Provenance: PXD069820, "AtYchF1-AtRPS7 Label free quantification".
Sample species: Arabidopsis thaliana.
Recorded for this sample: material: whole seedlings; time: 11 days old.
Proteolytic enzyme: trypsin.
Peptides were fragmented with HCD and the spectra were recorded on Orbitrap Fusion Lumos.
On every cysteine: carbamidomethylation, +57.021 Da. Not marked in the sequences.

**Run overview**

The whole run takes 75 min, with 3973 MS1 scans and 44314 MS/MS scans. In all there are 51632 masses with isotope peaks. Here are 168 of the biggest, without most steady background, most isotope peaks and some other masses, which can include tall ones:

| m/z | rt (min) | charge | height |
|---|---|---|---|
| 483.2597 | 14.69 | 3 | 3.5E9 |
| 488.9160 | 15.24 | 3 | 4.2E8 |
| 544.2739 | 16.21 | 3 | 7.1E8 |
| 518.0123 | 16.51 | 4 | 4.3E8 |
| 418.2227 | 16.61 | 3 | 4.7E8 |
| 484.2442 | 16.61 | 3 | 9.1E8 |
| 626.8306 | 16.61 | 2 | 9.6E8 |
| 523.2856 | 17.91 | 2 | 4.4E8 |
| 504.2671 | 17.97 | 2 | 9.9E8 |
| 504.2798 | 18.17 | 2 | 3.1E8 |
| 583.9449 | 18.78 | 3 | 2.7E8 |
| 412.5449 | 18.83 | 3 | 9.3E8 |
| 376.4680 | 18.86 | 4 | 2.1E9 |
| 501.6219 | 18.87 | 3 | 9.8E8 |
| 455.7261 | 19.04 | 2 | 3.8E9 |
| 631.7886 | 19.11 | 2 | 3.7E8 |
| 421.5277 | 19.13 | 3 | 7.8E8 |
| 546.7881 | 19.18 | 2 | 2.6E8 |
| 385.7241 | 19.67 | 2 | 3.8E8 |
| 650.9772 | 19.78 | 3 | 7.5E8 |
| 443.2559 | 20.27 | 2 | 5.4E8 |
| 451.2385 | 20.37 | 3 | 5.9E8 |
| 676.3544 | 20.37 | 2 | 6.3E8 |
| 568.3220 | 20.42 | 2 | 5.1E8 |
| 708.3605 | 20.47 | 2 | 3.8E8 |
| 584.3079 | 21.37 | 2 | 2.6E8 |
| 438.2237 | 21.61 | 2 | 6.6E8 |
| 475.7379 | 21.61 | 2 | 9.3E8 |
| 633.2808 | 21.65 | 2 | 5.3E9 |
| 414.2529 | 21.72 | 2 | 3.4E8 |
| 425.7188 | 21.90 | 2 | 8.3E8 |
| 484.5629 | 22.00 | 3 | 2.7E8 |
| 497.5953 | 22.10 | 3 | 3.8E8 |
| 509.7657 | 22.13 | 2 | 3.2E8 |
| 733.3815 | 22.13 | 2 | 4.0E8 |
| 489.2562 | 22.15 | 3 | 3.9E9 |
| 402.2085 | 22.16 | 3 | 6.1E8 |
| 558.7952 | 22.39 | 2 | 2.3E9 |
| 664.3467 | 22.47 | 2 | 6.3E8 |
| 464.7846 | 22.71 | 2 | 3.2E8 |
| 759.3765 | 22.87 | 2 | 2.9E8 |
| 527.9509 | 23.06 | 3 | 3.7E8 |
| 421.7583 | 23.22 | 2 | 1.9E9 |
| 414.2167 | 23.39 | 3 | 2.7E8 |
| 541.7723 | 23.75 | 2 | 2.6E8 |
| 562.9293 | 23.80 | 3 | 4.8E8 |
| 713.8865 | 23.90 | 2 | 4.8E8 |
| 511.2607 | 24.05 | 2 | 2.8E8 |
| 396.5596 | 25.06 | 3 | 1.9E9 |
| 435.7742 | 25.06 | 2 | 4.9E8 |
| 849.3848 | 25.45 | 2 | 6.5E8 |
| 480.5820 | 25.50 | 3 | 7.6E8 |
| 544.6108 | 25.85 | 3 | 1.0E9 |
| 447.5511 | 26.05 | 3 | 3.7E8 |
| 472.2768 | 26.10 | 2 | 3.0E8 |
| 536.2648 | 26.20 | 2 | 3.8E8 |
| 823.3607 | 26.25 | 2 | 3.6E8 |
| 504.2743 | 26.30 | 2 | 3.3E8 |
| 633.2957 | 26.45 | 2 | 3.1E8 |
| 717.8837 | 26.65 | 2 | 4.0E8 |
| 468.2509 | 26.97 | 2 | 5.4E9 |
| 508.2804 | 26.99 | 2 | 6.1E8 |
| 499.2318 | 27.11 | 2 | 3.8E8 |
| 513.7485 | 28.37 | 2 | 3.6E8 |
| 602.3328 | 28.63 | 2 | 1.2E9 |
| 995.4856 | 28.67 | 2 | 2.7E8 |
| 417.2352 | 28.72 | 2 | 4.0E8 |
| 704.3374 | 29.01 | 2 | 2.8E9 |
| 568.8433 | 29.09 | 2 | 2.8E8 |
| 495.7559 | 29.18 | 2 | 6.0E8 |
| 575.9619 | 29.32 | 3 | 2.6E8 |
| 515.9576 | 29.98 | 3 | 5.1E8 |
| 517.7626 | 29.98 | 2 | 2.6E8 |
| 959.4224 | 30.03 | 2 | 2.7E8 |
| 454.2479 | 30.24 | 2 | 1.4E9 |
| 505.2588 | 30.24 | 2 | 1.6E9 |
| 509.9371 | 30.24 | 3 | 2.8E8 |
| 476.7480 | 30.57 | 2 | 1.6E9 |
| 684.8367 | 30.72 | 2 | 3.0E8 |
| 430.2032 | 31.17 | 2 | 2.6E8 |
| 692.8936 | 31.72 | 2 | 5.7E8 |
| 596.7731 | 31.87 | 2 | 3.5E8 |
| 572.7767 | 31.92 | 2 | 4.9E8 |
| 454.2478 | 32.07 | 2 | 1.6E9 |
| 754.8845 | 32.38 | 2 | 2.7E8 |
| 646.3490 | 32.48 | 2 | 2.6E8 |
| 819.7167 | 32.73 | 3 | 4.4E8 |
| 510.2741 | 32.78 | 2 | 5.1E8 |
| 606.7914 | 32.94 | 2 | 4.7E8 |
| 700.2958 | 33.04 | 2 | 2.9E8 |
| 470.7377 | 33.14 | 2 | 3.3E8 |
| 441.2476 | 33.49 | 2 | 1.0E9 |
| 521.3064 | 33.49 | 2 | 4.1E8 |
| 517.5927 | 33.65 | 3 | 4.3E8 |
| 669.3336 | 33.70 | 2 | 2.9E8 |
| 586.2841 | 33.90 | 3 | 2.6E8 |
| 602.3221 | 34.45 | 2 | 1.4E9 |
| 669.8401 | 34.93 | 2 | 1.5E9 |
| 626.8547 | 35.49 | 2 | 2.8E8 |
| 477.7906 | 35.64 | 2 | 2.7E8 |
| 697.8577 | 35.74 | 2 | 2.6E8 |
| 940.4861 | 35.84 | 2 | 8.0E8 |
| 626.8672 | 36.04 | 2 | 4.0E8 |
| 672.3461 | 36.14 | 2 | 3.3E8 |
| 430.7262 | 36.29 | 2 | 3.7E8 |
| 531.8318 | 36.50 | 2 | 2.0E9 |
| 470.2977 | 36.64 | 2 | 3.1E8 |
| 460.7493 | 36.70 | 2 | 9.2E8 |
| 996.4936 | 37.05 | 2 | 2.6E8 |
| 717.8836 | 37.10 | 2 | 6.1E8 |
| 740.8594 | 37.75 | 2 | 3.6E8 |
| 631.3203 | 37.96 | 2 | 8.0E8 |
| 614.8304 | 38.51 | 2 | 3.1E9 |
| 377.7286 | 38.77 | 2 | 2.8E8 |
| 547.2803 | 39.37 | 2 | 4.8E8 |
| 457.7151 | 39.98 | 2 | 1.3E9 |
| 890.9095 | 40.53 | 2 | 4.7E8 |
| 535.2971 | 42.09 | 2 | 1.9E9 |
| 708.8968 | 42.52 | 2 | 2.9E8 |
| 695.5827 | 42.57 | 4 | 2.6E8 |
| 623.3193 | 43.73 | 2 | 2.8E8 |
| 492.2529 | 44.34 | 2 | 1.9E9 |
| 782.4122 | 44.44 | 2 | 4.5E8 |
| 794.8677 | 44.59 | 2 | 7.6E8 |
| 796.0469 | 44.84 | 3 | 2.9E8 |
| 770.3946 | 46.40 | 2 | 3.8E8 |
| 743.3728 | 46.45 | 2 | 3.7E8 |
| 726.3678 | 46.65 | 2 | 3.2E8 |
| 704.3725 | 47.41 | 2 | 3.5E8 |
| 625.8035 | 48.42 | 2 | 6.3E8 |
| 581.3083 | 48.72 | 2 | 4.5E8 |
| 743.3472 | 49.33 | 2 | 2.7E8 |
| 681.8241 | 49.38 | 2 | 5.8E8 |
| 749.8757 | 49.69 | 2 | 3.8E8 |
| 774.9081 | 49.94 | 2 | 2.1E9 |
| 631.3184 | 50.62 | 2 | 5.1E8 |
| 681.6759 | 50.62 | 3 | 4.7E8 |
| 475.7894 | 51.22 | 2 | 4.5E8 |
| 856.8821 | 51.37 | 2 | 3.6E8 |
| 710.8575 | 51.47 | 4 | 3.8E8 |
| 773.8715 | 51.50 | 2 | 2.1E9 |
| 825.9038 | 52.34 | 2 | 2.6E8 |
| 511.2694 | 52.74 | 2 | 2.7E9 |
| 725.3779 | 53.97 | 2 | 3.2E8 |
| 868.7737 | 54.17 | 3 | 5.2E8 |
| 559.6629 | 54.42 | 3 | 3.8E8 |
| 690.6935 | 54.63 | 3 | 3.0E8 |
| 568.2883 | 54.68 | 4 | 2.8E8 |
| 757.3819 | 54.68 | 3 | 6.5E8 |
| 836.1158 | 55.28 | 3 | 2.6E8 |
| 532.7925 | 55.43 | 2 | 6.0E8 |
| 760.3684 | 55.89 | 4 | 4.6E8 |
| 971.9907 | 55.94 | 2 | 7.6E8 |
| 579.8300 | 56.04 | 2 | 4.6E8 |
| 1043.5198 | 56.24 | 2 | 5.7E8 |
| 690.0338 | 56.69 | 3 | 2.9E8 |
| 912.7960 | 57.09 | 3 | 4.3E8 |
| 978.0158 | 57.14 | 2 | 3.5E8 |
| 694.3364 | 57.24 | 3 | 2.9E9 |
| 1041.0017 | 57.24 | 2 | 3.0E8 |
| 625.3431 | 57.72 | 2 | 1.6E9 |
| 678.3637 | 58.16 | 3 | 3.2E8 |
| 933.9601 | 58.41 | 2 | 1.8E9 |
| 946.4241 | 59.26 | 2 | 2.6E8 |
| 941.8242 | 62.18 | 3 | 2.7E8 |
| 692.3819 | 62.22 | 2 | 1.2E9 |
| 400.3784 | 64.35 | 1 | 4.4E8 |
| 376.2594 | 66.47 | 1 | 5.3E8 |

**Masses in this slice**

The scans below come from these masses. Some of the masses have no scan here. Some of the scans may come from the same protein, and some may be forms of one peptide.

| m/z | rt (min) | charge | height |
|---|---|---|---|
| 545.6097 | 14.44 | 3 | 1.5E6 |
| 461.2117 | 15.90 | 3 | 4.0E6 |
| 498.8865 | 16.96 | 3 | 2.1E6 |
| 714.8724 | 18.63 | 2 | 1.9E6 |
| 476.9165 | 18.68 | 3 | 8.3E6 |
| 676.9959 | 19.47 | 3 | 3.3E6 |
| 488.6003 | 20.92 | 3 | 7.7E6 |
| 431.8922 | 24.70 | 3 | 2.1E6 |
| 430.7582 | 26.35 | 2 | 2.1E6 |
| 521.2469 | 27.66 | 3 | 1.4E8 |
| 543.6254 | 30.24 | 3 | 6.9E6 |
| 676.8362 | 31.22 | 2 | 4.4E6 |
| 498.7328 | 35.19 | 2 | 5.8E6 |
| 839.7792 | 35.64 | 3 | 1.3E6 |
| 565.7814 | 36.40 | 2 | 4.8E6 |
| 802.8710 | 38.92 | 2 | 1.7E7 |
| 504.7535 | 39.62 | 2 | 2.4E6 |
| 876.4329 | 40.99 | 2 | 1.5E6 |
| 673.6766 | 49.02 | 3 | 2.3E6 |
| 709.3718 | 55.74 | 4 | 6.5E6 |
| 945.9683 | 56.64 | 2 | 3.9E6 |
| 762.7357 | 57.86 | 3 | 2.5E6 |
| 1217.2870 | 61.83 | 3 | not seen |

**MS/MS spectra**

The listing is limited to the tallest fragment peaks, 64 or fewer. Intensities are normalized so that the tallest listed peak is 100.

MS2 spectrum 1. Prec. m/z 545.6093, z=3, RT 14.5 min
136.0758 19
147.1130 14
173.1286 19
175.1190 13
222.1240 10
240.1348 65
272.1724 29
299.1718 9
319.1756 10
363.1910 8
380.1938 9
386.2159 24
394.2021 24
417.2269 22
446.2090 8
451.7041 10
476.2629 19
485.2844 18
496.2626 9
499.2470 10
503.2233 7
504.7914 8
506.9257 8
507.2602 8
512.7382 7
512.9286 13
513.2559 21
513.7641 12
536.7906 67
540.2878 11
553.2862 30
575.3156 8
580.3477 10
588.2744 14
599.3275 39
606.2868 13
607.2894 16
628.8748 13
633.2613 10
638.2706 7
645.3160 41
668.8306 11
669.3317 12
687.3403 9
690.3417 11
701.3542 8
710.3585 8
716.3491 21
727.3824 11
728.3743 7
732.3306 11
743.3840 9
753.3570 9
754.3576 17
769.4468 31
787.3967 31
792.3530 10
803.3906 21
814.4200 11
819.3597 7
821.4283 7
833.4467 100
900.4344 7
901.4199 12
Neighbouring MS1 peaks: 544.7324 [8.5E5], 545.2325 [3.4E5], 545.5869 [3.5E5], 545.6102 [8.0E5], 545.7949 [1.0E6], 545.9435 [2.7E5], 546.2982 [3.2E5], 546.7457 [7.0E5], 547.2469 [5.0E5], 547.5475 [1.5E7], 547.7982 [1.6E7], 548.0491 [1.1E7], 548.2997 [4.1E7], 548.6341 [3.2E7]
Assignment: HPVAAPTSSPDANAATK (confidence 0.90)
Source protein: Cysteine and histidine-rich domain-containing protein RAR1 (RAR1, Q9SE33)
Assignments:
mz,ion
147.1130,y1
394.2021,y8 2+
476.2629,b5
575.3156,y6
607.2894,y13-NH3 2+
690.3417,y7
743.3840,b8-H2O
787.3967,y8

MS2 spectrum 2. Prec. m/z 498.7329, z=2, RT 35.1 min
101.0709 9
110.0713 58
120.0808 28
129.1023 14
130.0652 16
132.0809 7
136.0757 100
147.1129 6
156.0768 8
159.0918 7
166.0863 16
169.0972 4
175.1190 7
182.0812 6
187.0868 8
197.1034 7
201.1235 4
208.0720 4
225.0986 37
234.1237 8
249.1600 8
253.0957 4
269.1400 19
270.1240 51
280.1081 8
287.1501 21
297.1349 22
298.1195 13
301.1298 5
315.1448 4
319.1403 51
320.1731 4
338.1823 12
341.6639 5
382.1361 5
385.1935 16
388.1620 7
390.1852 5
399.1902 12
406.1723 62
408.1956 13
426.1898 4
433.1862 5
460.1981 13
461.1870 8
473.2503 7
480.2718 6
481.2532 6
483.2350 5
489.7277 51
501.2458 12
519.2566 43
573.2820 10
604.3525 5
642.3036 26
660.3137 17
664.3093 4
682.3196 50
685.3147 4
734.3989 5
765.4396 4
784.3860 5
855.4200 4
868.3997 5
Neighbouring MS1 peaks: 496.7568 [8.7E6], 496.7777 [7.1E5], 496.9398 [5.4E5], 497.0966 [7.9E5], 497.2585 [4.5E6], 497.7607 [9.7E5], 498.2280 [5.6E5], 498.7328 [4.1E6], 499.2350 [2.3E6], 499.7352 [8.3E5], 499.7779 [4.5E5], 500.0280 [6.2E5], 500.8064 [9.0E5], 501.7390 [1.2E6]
Assignment: QWYLSHY (confidence 0.99)
Source protein: Small ribosomal subunit protein eS8z (RPS8A, Q93VG5)
Assignments:
mz,ion
101.0709,a1
110.0713,imm(H)
136.0757,imm(Y)
159.0918,imm(W)
182.0812,y1
197.1034,internal SH-CO
201.1235,internal LS
225.0986,internal SH
287.1501,a2
297.1349,b2-H2O
298.1195,b2-NH3
301.1298,y2-H2O
315.1448,b2
319.1403,y2
320.1731,internal LSH-H2O
338.1823,internal LSH
341.6639,y5 2+
388.1620,y3-H2O
399.1902,b6-H2O 2+
406.1723,y3
408.1956,b6 2+
460.1981,b3-H2O
461.1870,b3-NH3
489.7277,prec-H2O 2+
501.2458,y4-H2O
519.2566,y4
573.2820,b4-H2O
660.3137,b5-H2O
664.3093,y5-H2O
682.3196,y5
868.3997,y6

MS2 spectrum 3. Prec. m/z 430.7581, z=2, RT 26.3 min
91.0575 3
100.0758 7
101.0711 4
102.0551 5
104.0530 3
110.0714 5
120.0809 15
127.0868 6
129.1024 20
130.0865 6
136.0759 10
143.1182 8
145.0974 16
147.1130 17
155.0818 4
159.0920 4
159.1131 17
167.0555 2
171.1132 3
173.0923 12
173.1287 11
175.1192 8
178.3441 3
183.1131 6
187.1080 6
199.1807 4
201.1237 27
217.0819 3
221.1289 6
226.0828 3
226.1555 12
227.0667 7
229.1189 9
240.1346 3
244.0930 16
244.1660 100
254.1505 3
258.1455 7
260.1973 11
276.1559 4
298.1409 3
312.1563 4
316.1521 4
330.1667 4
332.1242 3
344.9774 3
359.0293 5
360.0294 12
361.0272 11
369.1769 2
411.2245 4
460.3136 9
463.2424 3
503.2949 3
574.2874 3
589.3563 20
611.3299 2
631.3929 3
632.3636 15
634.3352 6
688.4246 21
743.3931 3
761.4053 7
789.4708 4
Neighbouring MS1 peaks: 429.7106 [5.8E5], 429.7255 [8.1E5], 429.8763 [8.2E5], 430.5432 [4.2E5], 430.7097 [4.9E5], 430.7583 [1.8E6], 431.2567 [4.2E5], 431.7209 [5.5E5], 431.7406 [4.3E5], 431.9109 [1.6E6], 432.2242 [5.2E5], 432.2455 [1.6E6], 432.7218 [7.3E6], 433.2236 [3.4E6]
Assignment: ATVESILK (confidence 0.99)
Source protein: Trigger factor-like protein TIG, Chloroplastic (TIG, Q8S9L5)
Assignments:
mz,ion
102.0551,imm(E)
129.1024,y1-H2O
130.0865,y1-NH3
145.0974,a2
147.1130,y1
155.0818,b2-H2O
173.0923,b2
244.1660,a3
254.1505,b3-H2O
260.1973,y2
298.1409,internal VES-H2O
312.1563,internal TVE-H2O
316.1521,internal VES
330.1667,internal TVE
460.3136,y4
589.3563,y5
688.4246,y6
789.4708,y7

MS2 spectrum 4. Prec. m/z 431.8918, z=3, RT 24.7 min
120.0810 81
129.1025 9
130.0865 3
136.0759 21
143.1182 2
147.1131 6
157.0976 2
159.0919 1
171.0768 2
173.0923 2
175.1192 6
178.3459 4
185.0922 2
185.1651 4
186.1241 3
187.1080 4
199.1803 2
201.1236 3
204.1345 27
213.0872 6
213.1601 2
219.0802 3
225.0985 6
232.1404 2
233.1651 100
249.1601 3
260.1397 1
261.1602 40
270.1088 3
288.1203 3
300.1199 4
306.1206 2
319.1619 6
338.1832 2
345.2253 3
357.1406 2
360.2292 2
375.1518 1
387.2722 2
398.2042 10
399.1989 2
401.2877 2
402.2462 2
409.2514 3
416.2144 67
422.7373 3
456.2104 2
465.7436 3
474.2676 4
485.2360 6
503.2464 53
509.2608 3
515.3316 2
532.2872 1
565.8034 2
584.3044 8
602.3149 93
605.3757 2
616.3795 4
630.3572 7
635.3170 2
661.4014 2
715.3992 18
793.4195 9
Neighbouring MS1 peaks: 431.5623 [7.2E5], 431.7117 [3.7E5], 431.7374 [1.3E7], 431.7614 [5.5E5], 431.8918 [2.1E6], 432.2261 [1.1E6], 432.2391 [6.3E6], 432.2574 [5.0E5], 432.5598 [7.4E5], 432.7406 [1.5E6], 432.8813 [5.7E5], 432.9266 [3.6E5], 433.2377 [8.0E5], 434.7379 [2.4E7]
Assignment: YLSHYGVELGR (confidence 0.90)
Source protein: Small ribosomal subunit protein eS8z (RPS8A, Q93VG5)
Assignments:
mz,ion
136.0759,imm(Y)
175.1192,y1
232.1404,y2
249.1601,a2
345.2253,y3
465.7436,y8 2+
474.2676,y4
509.2608,y9 2+
565.8034,y10 2+
630.3572,y6
793.4195,y7

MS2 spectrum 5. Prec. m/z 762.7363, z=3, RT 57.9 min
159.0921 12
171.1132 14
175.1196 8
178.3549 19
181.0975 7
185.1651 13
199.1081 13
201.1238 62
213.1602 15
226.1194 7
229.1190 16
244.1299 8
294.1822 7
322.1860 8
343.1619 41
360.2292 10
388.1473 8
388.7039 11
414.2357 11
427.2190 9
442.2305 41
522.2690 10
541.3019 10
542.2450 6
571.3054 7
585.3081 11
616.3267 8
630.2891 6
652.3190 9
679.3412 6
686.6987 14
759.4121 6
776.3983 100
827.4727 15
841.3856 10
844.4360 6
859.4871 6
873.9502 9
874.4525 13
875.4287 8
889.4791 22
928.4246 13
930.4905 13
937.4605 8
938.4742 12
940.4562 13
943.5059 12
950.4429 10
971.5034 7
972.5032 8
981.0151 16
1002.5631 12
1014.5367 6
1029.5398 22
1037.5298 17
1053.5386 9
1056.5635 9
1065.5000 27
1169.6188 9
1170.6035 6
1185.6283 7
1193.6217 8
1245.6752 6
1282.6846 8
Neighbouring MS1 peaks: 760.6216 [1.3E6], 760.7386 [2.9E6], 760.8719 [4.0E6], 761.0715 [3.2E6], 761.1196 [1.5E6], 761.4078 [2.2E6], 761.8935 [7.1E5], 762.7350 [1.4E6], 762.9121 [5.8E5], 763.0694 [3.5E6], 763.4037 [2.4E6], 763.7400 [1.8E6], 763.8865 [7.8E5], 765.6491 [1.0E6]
Assignment: DLPTLDDSLADKLLPGCTTLK (confidence 0.90)
Source protein: Trigger factor-like protein TIG, Chloroplastic (TIG, Q8S9L5)
Assignments:
mz,ion
201.1238,a2
229.1190,b2
388.7039,y7 2+
427.2190,b4
542.2450,internal PTLDD
630.2891,internal PGCTTL
679.3412,y6
686.6987,y19 3+
776.3983,y7
873.9502,y16 2+
874.4525,y16 2+ iso1
889.4791,y8
930.4905,y17 2+
972.5032,y18-NH3 2+
981.0151,y18 2+
1002.5631,y9
1029.5398,y19 2+
1245.6752,y11

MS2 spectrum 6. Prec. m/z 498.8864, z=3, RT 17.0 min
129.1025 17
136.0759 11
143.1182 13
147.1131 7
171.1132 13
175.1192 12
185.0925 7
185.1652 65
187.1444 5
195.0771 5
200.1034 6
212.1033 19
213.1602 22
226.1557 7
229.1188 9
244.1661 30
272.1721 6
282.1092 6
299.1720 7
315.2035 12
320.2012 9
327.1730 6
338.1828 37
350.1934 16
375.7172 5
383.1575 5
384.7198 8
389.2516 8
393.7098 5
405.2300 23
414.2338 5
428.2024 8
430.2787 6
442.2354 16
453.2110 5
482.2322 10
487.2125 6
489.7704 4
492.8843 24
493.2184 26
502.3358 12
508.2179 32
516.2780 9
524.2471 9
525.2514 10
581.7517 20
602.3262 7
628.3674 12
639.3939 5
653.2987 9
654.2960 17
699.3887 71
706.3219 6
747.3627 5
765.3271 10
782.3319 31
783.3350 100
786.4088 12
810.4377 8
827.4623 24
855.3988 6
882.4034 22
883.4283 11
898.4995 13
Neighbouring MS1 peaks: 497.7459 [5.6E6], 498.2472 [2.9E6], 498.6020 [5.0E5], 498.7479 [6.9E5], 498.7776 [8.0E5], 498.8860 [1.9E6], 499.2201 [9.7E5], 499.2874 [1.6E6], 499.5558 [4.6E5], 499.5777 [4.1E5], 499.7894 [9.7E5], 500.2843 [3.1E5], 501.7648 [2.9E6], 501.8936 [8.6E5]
Assignment: QGFFCSDHGSQPK (confidence 0.99)
Source protein: Cysteine and histidine-rich domain-containing protein RAR1 (RAR1, Q9SE33)
Assignments:
mz,ion
129.1025,y1-H2O
147.1131,y1
226.1557,y2-H2O
244.1661,y2
327.1730,y6 2+
428.2024,y8 2+
442.2354,y4-NH3
492.8843,prec-H2O 3+
493.2184,prec-H2O 3+ iso1
508.2179,y9 2+
516.2780,y5
581.7517,y10 2+
855.3988,y8
Looks chimeric with: NPSPGDVVGR, charge 2, m/z 499.26; its peaks: y1 175.1192, b2 212.1033, y4 430.2787, b5 453.2110, y6 602.3262, y8 786.4088

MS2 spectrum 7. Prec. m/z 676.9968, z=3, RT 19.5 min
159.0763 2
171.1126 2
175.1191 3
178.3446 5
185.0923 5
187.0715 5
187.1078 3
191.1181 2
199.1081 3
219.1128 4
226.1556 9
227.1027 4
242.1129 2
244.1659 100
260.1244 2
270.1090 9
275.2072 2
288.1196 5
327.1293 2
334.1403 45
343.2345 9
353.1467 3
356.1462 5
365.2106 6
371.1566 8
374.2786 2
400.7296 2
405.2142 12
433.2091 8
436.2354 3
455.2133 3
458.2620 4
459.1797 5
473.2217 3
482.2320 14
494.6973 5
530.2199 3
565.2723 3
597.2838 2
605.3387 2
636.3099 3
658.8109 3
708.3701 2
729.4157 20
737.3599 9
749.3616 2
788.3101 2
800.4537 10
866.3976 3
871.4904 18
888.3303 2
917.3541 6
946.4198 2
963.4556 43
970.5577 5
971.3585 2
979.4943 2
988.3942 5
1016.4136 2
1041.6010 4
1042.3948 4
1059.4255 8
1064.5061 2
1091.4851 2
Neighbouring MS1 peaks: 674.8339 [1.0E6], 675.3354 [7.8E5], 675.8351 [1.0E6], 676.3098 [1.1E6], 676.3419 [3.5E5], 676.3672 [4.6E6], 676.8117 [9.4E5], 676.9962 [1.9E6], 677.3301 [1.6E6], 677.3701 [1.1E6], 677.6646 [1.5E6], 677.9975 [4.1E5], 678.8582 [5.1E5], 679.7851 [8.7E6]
Assignment: [Carbamyl]-KDGEEGEEAAVAAPEEVKK (confidence 0.80)
Source protein: Small ribosomal subunit protein eS8z (RPS8A, Q93VG5), if the peptide is right
Assignments:
mz,ion
270.1090,b2-NH3
275.2072,y2
327.1293,b3-NH3
356.1462,internal PEE
365.2106,y6 2+
374.2786,y3
400.7296,y7 2+
455.2133,internal PEEV
459.1797,b8 2+
494.6973,b9 2+
530.2199,b10 2+
729.4157,y6
788.3101,b7
800.4537,y7
871.4904,y8
917.3541,b8
970.5577,y9
971.3585,b9-NH3
988.3942,b9
1041.6010,y10
1042.3948,b10-NH3
1059.4255,b10

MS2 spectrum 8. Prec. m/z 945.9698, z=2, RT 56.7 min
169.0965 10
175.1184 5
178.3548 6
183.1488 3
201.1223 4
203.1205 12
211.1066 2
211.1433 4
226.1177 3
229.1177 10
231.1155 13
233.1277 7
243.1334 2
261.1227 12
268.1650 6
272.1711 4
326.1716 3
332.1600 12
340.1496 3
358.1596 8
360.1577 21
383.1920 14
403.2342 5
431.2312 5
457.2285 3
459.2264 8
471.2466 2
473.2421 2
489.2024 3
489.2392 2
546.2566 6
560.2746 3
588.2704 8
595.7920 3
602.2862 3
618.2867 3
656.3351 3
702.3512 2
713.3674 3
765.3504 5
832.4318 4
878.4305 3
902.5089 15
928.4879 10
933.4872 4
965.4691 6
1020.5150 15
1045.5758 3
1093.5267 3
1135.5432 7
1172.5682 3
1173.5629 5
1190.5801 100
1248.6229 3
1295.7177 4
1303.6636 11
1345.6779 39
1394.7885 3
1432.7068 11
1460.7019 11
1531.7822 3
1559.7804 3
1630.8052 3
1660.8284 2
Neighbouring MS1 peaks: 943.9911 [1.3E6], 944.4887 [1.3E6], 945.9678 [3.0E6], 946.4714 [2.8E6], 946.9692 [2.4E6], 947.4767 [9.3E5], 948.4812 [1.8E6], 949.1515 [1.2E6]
Assignment: MVEVEIPQSLFEEQGR (confidence 0.99)
Source protein: Trigger factor-like protein TIG, Chloroplastic (TIG, Q8S9L5)
Assignments:
mz,ion
175.1184,y1
183.1488,internal IP-CO
201.1223,internal SL
203.1205,a2
211.1066,internal VE-H2O
211.1433,internal IP
226.1177,internal PQ
229.1177,internal VE
231.1155,b2
243.1334,internal EI
332.1600,a3
340.1496,internal EVE-H2O
358.1596,internal EVE
360.1577,b3
431.2312,a4
457.2285,internal VEVE
459.2264,b4
471.2466,internal EVEI
489.2392,y4
560.2746,a5
588.2704,b5
595.7920,y10 2+
618.2867,y5
765.3504,y6
878.4305,y7
965.4691,y8
1093.5267,y9
1172.5682,y10-H2O
1173.5629,y10-NH3
1190.5801,y10
1303.6636,y11
1432.7068,y12
1531.7822,y13
1660.8284,y14

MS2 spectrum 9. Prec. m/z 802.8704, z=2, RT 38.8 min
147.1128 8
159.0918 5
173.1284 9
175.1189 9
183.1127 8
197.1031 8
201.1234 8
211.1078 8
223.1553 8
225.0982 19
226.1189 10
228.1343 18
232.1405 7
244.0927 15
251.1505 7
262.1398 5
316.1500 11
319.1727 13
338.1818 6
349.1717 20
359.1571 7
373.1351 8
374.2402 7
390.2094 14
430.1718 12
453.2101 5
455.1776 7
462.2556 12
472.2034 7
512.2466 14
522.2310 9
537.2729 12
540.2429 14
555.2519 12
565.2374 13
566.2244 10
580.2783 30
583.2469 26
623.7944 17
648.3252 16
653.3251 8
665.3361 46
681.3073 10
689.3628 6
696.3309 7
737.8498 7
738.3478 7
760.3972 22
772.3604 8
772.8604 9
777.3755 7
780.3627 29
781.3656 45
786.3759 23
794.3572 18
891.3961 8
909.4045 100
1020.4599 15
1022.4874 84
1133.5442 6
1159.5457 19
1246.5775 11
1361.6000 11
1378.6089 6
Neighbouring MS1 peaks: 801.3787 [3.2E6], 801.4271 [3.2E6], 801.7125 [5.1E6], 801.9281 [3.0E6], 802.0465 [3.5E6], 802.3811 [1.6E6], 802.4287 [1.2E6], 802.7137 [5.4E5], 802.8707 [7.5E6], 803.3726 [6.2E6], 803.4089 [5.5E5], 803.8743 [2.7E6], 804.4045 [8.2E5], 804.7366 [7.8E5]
Assignment: [Carbamyl]-SLDSHIEDQFASGR (confidence 0.90)
Source protein: Small ribosomal subunit protein eS8z (RPS8A, Q93VG5)
Assignments:
mz,ion
175.1189,y1
197.1031,internal SH-CO
223.1553,internal HI-CO
225.0982,internal SH
226.1189,b2-H2O
232.1405,y2
244.0927,internal DQ
251.1505,internal HI
316.1500,internal LDS
319.1727,y3
338.1818,internal SHI
359.1571,b3
373.1351,internal EDQ
390.2094,y4
453.2101,internal LDSH
537.2729,y5
555.2519,a5
565.2374,b5-H2O
580.2783,y10 2+
583.2469,b5
623.7944,y11 2+
665.3361,y6
681.3073,y12 2+
696.3309,b6
737.8498,y13 2+
738.3478,y13 2+ iso1
780.3627,y7
794.3572,prec-NH3 2+
891.3961,y8-H2O
909.4045,y8
1022.4874,y9
1159.5457,y10
1246.5775,y11
1361.6000,y12

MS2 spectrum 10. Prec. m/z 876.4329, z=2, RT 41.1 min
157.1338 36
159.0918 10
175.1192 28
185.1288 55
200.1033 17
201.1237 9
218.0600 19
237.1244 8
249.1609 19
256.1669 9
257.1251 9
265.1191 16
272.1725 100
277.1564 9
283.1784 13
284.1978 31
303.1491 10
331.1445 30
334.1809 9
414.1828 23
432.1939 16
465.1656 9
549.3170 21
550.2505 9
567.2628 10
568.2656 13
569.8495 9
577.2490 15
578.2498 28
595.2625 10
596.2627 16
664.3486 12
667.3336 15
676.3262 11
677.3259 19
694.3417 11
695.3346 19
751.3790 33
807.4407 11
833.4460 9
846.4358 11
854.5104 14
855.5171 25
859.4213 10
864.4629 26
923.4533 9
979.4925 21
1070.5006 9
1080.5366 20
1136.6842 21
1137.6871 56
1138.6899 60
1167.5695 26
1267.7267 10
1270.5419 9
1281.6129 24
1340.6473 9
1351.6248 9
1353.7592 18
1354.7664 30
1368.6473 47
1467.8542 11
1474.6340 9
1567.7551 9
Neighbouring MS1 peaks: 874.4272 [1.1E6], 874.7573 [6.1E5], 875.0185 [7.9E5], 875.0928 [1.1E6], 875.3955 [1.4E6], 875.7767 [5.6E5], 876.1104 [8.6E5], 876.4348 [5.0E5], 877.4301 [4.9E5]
Assignment: AIAQSNSTDISDNLFR (confidence 0.99)
Source protein: hypothetical protein (AT9943_LOCUS19789, A0A7G2FCY5)
Assignments:
mz,ion
157.1338,a2
175.1192,y1
185.1288,b2
256.1669,b3
549.3170,y4
664.3486,y5
751.3790,y6
864.4629,y7
979.4925,y8
1080.5366,y9
1167.5695,y10
1281.6129,y11
1351.6248,y12-NH3
1368.6473,y12
1567.7551,y14

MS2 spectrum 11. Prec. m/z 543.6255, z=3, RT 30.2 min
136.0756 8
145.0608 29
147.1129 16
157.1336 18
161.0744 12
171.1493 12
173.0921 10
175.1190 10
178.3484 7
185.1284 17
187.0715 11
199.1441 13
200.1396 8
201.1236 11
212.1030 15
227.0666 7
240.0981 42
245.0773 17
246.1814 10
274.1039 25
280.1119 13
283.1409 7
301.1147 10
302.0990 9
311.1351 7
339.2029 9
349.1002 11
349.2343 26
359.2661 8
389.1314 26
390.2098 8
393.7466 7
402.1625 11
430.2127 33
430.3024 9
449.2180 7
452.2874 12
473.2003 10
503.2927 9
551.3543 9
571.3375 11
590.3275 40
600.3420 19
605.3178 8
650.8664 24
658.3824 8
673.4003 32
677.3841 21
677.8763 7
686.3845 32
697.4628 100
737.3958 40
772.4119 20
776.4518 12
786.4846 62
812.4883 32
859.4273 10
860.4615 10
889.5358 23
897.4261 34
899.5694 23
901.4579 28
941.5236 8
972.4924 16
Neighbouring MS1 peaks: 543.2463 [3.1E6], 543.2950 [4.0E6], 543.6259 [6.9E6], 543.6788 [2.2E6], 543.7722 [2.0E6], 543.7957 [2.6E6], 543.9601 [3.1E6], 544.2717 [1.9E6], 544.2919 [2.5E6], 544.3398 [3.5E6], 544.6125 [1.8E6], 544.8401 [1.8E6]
Assignment: EQATDNAILEQIRK (confidence 0.99)
Source protein: Trigger factor-like protein TIG, Chloroplastic (TIG, Q8S9L5)
Assignments:
mz,ion
147.1129,y1
200.1396,y3-NH3 2+
240.0981,b2-H2O
301.1147,internal DNA
311.1351,b3-H2O
393.7466,y6 2+
402.1625,internal ATDN
600.3420,y10 2+
650.8664,y11 2+
673.4003,y5
677.3841,y12-H2O 2+
677.8763,y12-NH3 2+
686.3845,y12 2+
786.4846,y6
899.5694,y7
Looks chimeric with: SGEDPGLALVK, charge 2, m/z 543.30; its peaks: b2 145.0608, y2 246.1814, b3 274.1039, y3 359.2661, b4 389.1314, y4 430.3024, y7 697.4628, y8 812.4883

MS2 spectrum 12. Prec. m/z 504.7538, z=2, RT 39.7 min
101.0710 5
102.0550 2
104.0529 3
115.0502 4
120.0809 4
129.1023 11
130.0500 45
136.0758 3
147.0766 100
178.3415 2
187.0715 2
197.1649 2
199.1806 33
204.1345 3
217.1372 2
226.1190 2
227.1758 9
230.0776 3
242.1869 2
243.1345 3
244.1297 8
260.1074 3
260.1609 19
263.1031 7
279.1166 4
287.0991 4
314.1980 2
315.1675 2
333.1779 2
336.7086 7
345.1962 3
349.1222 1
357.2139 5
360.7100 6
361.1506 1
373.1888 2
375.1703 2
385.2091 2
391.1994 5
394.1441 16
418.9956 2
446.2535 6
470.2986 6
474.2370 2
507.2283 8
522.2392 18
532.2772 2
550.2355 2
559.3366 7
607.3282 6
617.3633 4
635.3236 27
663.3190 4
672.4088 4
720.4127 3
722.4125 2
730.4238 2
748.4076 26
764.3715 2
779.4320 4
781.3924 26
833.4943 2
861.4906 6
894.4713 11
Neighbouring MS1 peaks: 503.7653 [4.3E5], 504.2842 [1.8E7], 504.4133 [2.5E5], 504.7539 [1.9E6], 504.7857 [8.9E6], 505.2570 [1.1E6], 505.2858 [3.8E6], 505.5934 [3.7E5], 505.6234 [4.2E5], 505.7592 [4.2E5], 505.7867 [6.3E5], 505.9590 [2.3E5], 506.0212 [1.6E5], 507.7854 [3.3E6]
Assignment: [Carbamyl]-ADGYILEGK (confidence 0.40)
Source protein: Small ribosomal subunit protein eS8z (RPS8A, Q93VG5) (or a close relative), if the peptide is right
Assignments:
mz,ion
102.0550,imm(E)
115.0502,b1
129.1023,y1-H2O
136.0758,imm(Y)
204.1345,y2
230.0776,b2
287.0991,b3
315.1675,y3-H2O
333.1779,y3
722.4125,y6
779.4320,y7

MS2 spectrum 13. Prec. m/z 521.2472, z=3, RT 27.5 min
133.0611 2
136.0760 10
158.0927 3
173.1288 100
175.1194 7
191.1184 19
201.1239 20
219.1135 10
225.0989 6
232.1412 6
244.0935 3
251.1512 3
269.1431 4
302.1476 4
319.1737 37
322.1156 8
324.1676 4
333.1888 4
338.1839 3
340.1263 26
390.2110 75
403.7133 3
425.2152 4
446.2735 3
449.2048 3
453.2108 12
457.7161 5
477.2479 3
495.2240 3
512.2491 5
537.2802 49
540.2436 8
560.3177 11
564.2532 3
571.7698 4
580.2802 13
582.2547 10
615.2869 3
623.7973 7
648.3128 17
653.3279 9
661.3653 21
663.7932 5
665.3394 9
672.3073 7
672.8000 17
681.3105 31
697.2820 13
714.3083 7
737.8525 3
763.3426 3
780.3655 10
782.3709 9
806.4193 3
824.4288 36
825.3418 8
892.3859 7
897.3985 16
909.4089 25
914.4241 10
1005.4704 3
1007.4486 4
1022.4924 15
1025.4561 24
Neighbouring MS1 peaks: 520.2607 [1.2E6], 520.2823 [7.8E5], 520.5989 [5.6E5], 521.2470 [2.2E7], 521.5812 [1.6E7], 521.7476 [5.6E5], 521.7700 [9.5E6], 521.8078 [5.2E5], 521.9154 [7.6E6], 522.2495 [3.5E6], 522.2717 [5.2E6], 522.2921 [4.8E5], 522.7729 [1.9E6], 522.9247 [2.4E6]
Against scan 9, the neutral mass is about 43.01 Da lighter. Recurring here: scan 9's y6, y7, y8, y9, y10 2+, y11 2+, y12 2+ and y13 2+. Shifted by that mass: scan 9's b5 to 540.2436, b6 to 653.3279.
Assignment: SLDSHIEDQFASGR (confidence 0.99)
Source protein: Small ribosomal subunit protein eS8z (RPS8A, Q93VG5)
Assignments:
mz,ion
158.0927,y1-NH3
173.1288,a2
175.1194,y1
201.1239,b2
225.0989,internal SH
232.1412,y2
244.0935,internal DQ
251.1512,internal HI
269.1431,y5 2+
302.1476,y3-NH3
319.1737,y3
322.1156,internal DSH-H2O
324.1676,y6-H2O 2+
338.1839,internal SHI
340.1263,internal DSH
390.2110,y4
449.2048,b8 2+
453.2108,internal LDSH
495.2240,internal HIED
512.2491,a5
537.2802,y5
540.2436,b5
571.7698,y10-NH3 2+
580.2802,y10 2+
615.2869,y11-NH3 2+
623.7973,y11 2+
648.3128,y6-NH3
653.3279,b6
665.3394,y6
672.3073,y12-H2O 2+
672.8000,y12-NH3 2+
681.3105,y12 2+
737.8525,y13 2+
763.3426,y7-NH3
780.3655,y7
782.3709,b7
892.3859,y8-NH3
897.3985,b8
909.4089,y8
1005.4704,y9-NH3
1007.4486,b9-H2O
1022.4924,y9
1025.4561,b9
Looks chimeric with: AFYTNLASR, charge 2, m/z 521.77; its peaks: b2 219.1135, y3 333.1888, y4 446.2735, y5 560.3177, y6 661.3653, y7 824.4288

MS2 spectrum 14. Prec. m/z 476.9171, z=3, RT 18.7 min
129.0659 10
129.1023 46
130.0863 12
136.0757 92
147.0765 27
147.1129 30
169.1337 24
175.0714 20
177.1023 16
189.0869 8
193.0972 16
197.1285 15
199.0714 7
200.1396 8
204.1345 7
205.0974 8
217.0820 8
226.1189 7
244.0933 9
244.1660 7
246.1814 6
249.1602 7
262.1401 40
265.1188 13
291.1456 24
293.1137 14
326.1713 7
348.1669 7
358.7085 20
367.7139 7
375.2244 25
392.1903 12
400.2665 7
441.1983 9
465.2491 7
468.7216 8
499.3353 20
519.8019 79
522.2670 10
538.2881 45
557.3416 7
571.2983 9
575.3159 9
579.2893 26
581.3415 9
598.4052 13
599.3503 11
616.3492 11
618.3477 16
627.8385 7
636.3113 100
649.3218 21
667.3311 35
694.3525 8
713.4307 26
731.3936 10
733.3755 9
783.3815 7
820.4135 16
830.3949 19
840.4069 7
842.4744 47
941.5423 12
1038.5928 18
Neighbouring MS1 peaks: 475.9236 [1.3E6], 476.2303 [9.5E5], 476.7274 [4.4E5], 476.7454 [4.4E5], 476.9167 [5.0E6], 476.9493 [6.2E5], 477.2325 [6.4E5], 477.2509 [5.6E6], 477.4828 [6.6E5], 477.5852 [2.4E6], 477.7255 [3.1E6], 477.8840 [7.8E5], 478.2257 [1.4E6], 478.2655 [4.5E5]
Assignment: SSSEPVEDVVRPK (confidence 0.99)
Source protein: Cytochrome B5-like protein (CB5LP, O22704)
Assignments:
mz,ion
129.1023,y1-H2O
130.0863,y1-NH3
147.0765,a2
147.1129,y1
175.0714,b2
244.0933,b3-H2O
244.1660,y2
326.1713,internal EPV
400.2665,y3
441.1983,internal PVED
499.3353,y4
519.8019,y9 2+
575.3159,y10-H2O 2+
598.4052,y5
627.8385,y11 2+
713.4307,y6
842.4744,y7
941.5423,y8
1038.5928,y9
Looks chimeric with: GGGFGGGGGFGK, charge 2, m/z 477.73; its peaks: y2 204.1345, y5 465.2491, y6 522.2670, y7 579.2893, y8 636.3113, y9 783.3815

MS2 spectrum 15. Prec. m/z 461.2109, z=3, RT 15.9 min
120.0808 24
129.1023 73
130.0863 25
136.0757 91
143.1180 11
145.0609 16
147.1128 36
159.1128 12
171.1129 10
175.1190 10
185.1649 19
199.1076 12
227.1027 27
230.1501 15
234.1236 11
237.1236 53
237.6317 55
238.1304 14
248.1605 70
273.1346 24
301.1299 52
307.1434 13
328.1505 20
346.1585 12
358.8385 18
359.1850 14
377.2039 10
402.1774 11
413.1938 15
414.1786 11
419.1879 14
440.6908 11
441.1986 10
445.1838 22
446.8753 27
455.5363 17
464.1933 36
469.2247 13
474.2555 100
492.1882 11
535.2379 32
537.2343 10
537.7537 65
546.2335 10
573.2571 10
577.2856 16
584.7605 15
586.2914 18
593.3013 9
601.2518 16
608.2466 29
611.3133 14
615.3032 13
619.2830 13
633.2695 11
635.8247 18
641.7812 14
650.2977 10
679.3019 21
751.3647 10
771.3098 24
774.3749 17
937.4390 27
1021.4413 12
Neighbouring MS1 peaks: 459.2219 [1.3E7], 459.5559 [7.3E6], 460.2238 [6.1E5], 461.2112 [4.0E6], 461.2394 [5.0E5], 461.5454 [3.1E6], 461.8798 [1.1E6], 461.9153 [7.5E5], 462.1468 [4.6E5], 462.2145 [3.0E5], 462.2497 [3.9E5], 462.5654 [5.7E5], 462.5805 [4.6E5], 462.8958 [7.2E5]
Assignment: VNFDENKPMCK (confidence 0.90)
Source protein: Thioredoxin-like 2-2, chloroplastic (At4g29670, Q8LCT3)
Assignments:
mz,ion
120.0808,imm(F)
129.1023,y1-H2O
130.0863,y1-NH3
147.1128,y1
307.1434,y2
455.5363,prec-NH3 3+
535.2379,y4
584.7605,y9 2+
633.2695,y10-NH3 2+
641.7812,y10 2+
1021.4413,y8

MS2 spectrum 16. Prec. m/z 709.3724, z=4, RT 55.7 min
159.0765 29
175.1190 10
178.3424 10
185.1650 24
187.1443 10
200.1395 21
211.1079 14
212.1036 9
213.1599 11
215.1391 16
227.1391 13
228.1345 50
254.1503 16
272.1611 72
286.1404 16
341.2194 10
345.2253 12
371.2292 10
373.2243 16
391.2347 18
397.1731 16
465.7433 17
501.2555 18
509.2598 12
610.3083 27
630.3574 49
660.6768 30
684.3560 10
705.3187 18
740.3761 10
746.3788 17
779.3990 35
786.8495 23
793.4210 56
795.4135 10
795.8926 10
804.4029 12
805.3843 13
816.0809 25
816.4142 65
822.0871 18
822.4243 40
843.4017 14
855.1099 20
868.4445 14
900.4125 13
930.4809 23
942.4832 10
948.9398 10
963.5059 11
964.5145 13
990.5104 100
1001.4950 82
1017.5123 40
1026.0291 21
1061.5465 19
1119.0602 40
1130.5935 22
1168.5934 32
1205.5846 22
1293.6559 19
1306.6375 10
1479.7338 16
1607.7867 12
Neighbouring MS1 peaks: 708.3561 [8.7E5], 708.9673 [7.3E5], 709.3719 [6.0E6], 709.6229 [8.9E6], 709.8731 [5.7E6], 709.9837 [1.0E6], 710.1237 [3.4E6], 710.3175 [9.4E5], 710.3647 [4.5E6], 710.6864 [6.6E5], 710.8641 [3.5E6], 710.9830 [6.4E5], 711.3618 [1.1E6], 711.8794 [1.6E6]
Compared with scan 4, this peptide measures about 1540.81 Da heavier. Shared peaks include scan 4's y1, y3, y6, y7, y8 2+ and y9 2+.
Assignment: SAIVQVDAAPFKQWYLSHYGVELGR (confidence 0.99)
Source protein: Small ribosomal subunit protein eS8z (RPS8A, Q93VG5)
Assignments:
mz,ion
159.0765,b2
175.1190,y1
185.1650,internal IV-CO
200.1395,internal VQ-CO
213.1599,internal IV
228.1345,internal VQ
254.1503,b3-H2O
272.1611,b3
286.1404,internal VDA
341.2194,internal IVQ
345.2253,y3
371.2292,b4
373.2243,internal PFK
465.7433,y8 2+
509.2598,y9 2+
630.3574,y6
660.6768,y16 3+
684.3560,y17 3+
740.3761,y12 2+
746.3788,y19 3+
779.3990,y20 3+
793.4210,y7
795.8926,y13-NH3 2+
804.4029,y13 2+
822.0871,y21 3+
822.4243,y21 3+ iso1
855.1099,y22 3+
868.4445,y14 2+
930.4809,y8
990.5104,y16 2+
1017.5123,y9
1026.0291,y17 2+
1061.5465,y18 2+
1119.0602,y19 2+
1130.5935,y10
1168.5934,y20 2+
1293.6559,y11
1479.7338,y12
1607.7867,y13

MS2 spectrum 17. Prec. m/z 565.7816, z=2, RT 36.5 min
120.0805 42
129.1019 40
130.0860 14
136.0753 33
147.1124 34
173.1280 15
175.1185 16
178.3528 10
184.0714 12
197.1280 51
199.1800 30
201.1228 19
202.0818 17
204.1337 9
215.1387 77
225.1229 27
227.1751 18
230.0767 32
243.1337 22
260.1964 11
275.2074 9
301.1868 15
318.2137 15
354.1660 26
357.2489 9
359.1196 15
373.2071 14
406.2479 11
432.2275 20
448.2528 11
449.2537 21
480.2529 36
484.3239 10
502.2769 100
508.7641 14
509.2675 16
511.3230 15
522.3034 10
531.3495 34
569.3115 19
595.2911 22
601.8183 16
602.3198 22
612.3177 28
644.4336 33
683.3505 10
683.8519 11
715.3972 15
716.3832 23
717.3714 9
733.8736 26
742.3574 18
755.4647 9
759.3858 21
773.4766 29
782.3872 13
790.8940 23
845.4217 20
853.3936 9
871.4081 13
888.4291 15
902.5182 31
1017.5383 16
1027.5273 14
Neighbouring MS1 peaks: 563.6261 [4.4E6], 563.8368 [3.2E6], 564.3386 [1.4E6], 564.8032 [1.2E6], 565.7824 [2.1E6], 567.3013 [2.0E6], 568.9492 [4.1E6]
Assignment: ELEFYMK[Carbamyl]K (confidence 0.90)
Source protein: Small ribosomal subunit protein eS8z (RPS8A, Q93VG5) (or a close relative)
Assignments:
mz,ion
120.0805,imm(F)
129.1019,y1-H2O
130.0860,y1-NH3
136.0753,imm(Y)
147.1124,y1
215.1387,a2
225.1229,b2-H2O
243.1337,b2
301.1868,y2-NH3
318.2137,y2
354.1660,b3-H2O
432.2275,y3-NH3
449.2537,y3
595.2911,y4-NH3
612.3177,y4
742.3574,y5-NH3
759.3858,y5
871.4081,y6-NH3
888.4291,y6

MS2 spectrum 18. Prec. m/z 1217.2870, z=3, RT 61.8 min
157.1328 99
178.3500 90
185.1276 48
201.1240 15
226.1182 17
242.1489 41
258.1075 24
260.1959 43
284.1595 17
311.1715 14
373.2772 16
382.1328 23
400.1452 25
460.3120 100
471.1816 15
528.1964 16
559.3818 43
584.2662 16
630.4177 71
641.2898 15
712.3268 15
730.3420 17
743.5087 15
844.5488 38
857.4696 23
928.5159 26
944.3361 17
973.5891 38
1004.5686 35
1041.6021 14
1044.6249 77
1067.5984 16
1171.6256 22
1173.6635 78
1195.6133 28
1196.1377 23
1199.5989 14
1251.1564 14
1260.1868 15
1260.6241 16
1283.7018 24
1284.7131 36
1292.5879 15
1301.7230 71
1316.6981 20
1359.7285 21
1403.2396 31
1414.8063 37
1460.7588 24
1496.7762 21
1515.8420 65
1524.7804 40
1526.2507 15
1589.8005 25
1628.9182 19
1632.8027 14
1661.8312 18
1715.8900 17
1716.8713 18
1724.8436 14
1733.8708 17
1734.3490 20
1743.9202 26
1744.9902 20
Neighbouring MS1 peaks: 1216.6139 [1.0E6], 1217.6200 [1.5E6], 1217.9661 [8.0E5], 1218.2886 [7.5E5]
Assignment: AIGSGSEGADSSLQEQFNKDITLQEAETIAVSILK (confidence 0.50); or AIGSGSEGADSSLQEQFNKDLTLQEAETIAVSILK (confidence 0.50)
Leucine and isoleucine cannot be told apart here.
Source protein: Proteasome subunit alpha type-5-B (PAE2, Q42134)
Assignments (top candidate):
mz,ion
157.1328,a2
185.1276,b2
201.1240,internal SL
242.1489,b3
258.1075,internal QE
260.1959,y2
311.1715,b4-H2O
373.2772,y3
460.3120,y4
559.3818,y5
584.2662,b7-H2O
630.4177,y6
641.2898,b8-H2O
712.3268,b9-H2O
730.3420,b9
743.5087,y7
844.5488,y8
973.5891,y9
1044.6249,y10
1173.6635,y11
1251.1564,y22-NH3 2+
1283.7018,y12-H2O
1284.7131,y12-NH3
1301.7230,y12
1359.7285,y24 2+
1403.2396,y25 2+
1414.8063,y13
1460.7588,y26 2+
1515.8420,y14
1524.7804,y28 2+
1628.9182,y15
1632.8027,y30 2+
1724.8436,y33-NH3 2+

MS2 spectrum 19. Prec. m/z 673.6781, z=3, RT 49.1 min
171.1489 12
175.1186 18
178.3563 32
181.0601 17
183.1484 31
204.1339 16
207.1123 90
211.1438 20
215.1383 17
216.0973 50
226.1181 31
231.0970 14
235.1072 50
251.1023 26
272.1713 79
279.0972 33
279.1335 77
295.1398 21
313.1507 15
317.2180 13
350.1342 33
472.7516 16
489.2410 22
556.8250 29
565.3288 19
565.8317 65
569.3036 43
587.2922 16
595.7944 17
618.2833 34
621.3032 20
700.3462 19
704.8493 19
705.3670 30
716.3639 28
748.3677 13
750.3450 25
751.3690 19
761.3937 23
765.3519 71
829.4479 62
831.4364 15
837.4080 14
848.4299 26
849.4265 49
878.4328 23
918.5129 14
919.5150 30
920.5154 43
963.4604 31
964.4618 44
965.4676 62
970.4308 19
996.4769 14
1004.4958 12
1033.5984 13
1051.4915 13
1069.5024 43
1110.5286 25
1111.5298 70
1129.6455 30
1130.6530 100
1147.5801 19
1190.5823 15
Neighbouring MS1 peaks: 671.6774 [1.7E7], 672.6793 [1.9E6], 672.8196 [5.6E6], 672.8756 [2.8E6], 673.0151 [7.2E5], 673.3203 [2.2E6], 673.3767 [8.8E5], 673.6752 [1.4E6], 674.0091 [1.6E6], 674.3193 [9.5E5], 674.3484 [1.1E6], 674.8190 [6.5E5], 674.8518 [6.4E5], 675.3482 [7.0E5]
Relative to scan 8, the neutral mass is about 128.09 Da heavier. Shared peaks include scan 8's y1, y4, y5, y6, y7, y8, y10 and y10 2+. Shifted by that mass: scan 8's b5 to 716.3639 (b6 here).
Assignment: KMVEVEIPQSLFEEQGR (confidence 0.99)
Source protein: Trigger factor-like protein TIG, Chloroplastic (TIG, Q8S9L5)
Assignments:
mz,ion
175.1186,y1
489.2410,y4
595.7944,y10 2+
618.2833,y5
716.3639,b6
765.3519,y6
829.4479,b7
878.4328,y7
965.4676,y8
1190.5823,y10

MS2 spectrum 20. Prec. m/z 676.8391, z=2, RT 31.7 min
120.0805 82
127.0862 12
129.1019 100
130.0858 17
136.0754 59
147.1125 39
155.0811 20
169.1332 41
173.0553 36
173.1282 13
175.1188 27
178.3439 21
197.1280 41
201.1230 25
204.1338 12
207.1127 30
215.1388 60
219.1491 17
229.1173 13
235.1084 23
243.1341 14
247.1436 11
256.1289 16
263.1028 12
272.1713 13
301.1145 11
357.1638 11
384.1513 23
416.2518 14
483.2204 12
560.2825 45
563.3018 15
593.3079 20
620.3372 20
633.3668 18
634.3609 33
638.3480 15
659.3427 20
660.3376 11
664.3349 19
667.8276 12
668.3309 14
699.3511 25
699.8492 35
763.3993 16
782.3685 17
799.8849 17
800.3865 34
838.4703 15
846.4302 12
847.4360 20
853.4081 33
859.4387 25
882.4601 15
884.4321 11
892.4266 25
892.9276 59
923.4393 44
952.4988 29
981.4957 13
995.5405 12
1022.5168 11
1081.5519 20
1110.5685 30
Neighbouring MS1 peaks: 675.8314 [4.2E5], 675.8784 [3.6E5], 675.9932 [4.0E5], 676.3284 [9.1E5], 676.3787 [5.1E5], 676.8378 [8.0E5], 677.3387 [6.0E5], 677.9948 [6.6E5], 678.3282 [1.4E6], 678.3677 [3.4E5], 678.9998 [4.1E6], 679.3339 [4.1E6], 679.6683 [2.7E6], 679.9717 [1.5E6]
Assignment: [Carbamyl]-EVENSISEFKK (confidence 0.90)
Source protein: Trigger factor-like protein TIG, Chloroplastic (TIG, Q8S9L5)
Assignments:
mz,ion
120.0805,imm(F)
129.1019,y1-H2O
130.0858,y1-NH3
147.1125,y1
173.0553,b1
620.3372,y5-H2O
638.3480,y5
667.8276,prec-H2O 2+
668.3309,prec-NH3 2+
838.4703,y7
952.4988,y8
1081.5519,y9

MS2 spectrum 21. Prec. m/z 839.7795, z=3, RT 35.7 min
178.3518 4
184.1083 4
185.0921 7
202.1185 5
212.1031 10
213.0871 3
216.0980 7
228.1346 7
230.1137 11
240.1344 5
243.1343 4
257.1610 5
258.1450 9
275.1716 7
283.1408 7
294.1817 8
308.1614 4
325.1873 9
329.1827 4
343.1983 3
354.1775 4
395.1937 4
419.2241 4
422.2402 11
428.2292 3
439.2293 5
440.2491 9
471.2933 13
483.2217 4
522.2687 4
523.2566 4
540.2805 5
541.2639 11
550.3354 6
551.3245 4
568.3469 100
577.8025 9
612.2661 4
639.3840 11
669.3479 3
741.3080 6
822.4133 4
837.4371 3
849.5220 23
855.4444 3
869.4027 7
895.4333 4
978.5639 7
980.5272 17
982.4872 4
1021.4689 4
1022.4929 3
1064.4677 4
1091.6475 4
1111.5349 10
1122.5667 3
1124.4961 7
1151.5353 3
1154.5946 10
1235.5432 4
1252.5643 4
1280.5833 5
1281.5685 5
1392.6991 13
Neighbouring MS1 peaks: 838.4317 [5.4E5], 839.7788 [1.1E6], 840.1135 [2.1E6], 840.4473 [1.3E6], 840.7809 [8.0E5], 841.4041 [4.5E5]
Assignment: QTLNTPGQAEEEKIEPLAPPVQK (confidence 0.90)
Source protein: Cysteine and histidine-rich domain-containing protein RAR1 (RAR1, Q9SE33)
Assignments:
mz,ion
202.1185,a2
212.1031,b2-H2O
213.0871,b2-NH3
216.0980,internal NT
228.1346,internal LN
230.1137,b2
243.1343,internal IE
257.1610,y2-H2O
258.1450,y2-NH3
275.1716,y2
283.1408,internal PGQ
294.1817,internal PPV
325.1873,b3-H2O
329.1827,internal TLN
343.1983,b3
354.1775,internal PGQA
422.2402,internal PPVQ
439.2293,b4-H2O
471.2933,y4
483.2217,internal PGQAE
540.2805,b5-H2O
541.2639,b5-NH3
551.3245,y5-NH3
568.3469,y5
612.2661,internal PGQAEE
639.3840,y6
822.4133,b8-H2O
849.5220,y8
978.5639,y9
980.5272,y18 2+
1022.4929,b10-H2O
1091.6475,y10
1151.5353,b11-H2O
1280.5833,b12-H2O
1281.5685,b12-NH3

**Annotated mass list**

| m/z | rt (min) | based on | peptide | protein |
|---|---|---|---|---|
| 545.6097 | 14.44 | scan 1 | HPVAAPTSSPDANAATK | RAR1 |
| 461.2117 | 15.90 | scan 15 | VNFDENKPMCK | At4g29670 |
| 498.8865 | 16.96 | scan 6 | QGFFCSDHGSQPK | RAR1 |
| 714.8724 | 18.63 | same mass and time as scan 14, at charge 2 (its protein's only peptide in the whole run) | SSSEPVEDVVRPK | CB5LP (rests on one peptide) |
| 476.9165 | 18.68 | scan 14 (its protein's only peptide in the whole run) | SSSEPVEDVVRPK | CB5LP (rests on one peptide) |
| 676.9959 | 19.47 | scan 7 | [Carbamyl]-KDGEEGEEAAVAAPEEVKK (uncertain) | RPS8A, if the peptide is right |
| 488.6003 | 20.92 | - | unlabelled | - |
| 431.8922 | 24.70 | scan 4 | YLSHYGVELGR | RPS8A |
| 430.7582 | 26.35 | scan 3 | ATVESILK | TIG |
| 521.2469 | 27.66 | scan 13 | SLDSHIEDQFASGR | RPS8A |
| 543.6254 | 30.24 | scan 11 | EQATDNAILEQIRK | TIG |
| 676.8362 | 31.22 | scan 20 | [Carbamyl]-EVENSISEFKK | TIG |
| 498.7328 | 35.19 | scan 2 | QWYLSHY | RPS8A |
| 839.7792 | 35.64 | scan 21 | QTLNTPGQAEEEKIEPLAPPVQK | RAR1 |
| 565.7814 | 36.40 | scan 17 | ELEFYMK[Carbamyl]K | RPS8A (or a close relative) |
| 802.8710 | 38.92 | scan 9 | [Carbamyl]-SLDSHIEDQFASGR | RPS8A |
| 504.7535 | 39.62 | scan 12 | [Carbamyl]-ADGYILEGK (only a guess) | RPS8A (or a close relative), if the peptide is right |
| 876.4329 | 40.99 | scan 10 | AIAQSNSTDISDNLFR | hypothetical protein (A0A7G2FCY5) |
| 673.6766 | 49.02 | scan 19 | KMVEVEIPQSLFEEQGR | TIG |
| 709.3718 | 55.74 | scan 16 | SAIVQVDAAPFKQWYLSHYGVELGR | RPS8A |
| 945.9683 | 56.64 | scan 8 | MVEVEIPQSLFEEQGR | TIG |
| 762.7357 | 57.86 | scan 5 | DLPTLDDSLADKLLPGCTTLK | TIG |
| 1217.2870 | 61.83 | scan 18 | AIGSGSEGADSSLQEQFNKDITLQEAETIAVSILK (I or L uncertain) | PAE2 |

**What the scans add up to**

- Scans 1, 6 and 21: 3 peptides of Cysteine and histidine-rich domain-containing protein RAR1 (RAR1, Q9SE33). These scans cover residues 85-101, 109-121 and 126-148 of its 226 residues.
- Scans 2, 4, 9, 13, 16 and 17: 5 peptides of Small ribosomal subunit protein eS8z (RPS8A, Q93VG5). These scans cover residues 100-124, 168-181 and 205-212 of its 222 residues. 1 of the peptides could also come from a close relative. Scans 7 and 12 may belong here too.
- Scans 3, 5, 8, 11, 19 and 20: 6 peptides of Trigger factor-like protein TIG, Chloroplastic (TIG, Q8S9L5). These scans cover residues 162-169, 361-381, 400-429 and 499-509 of its 547 residues.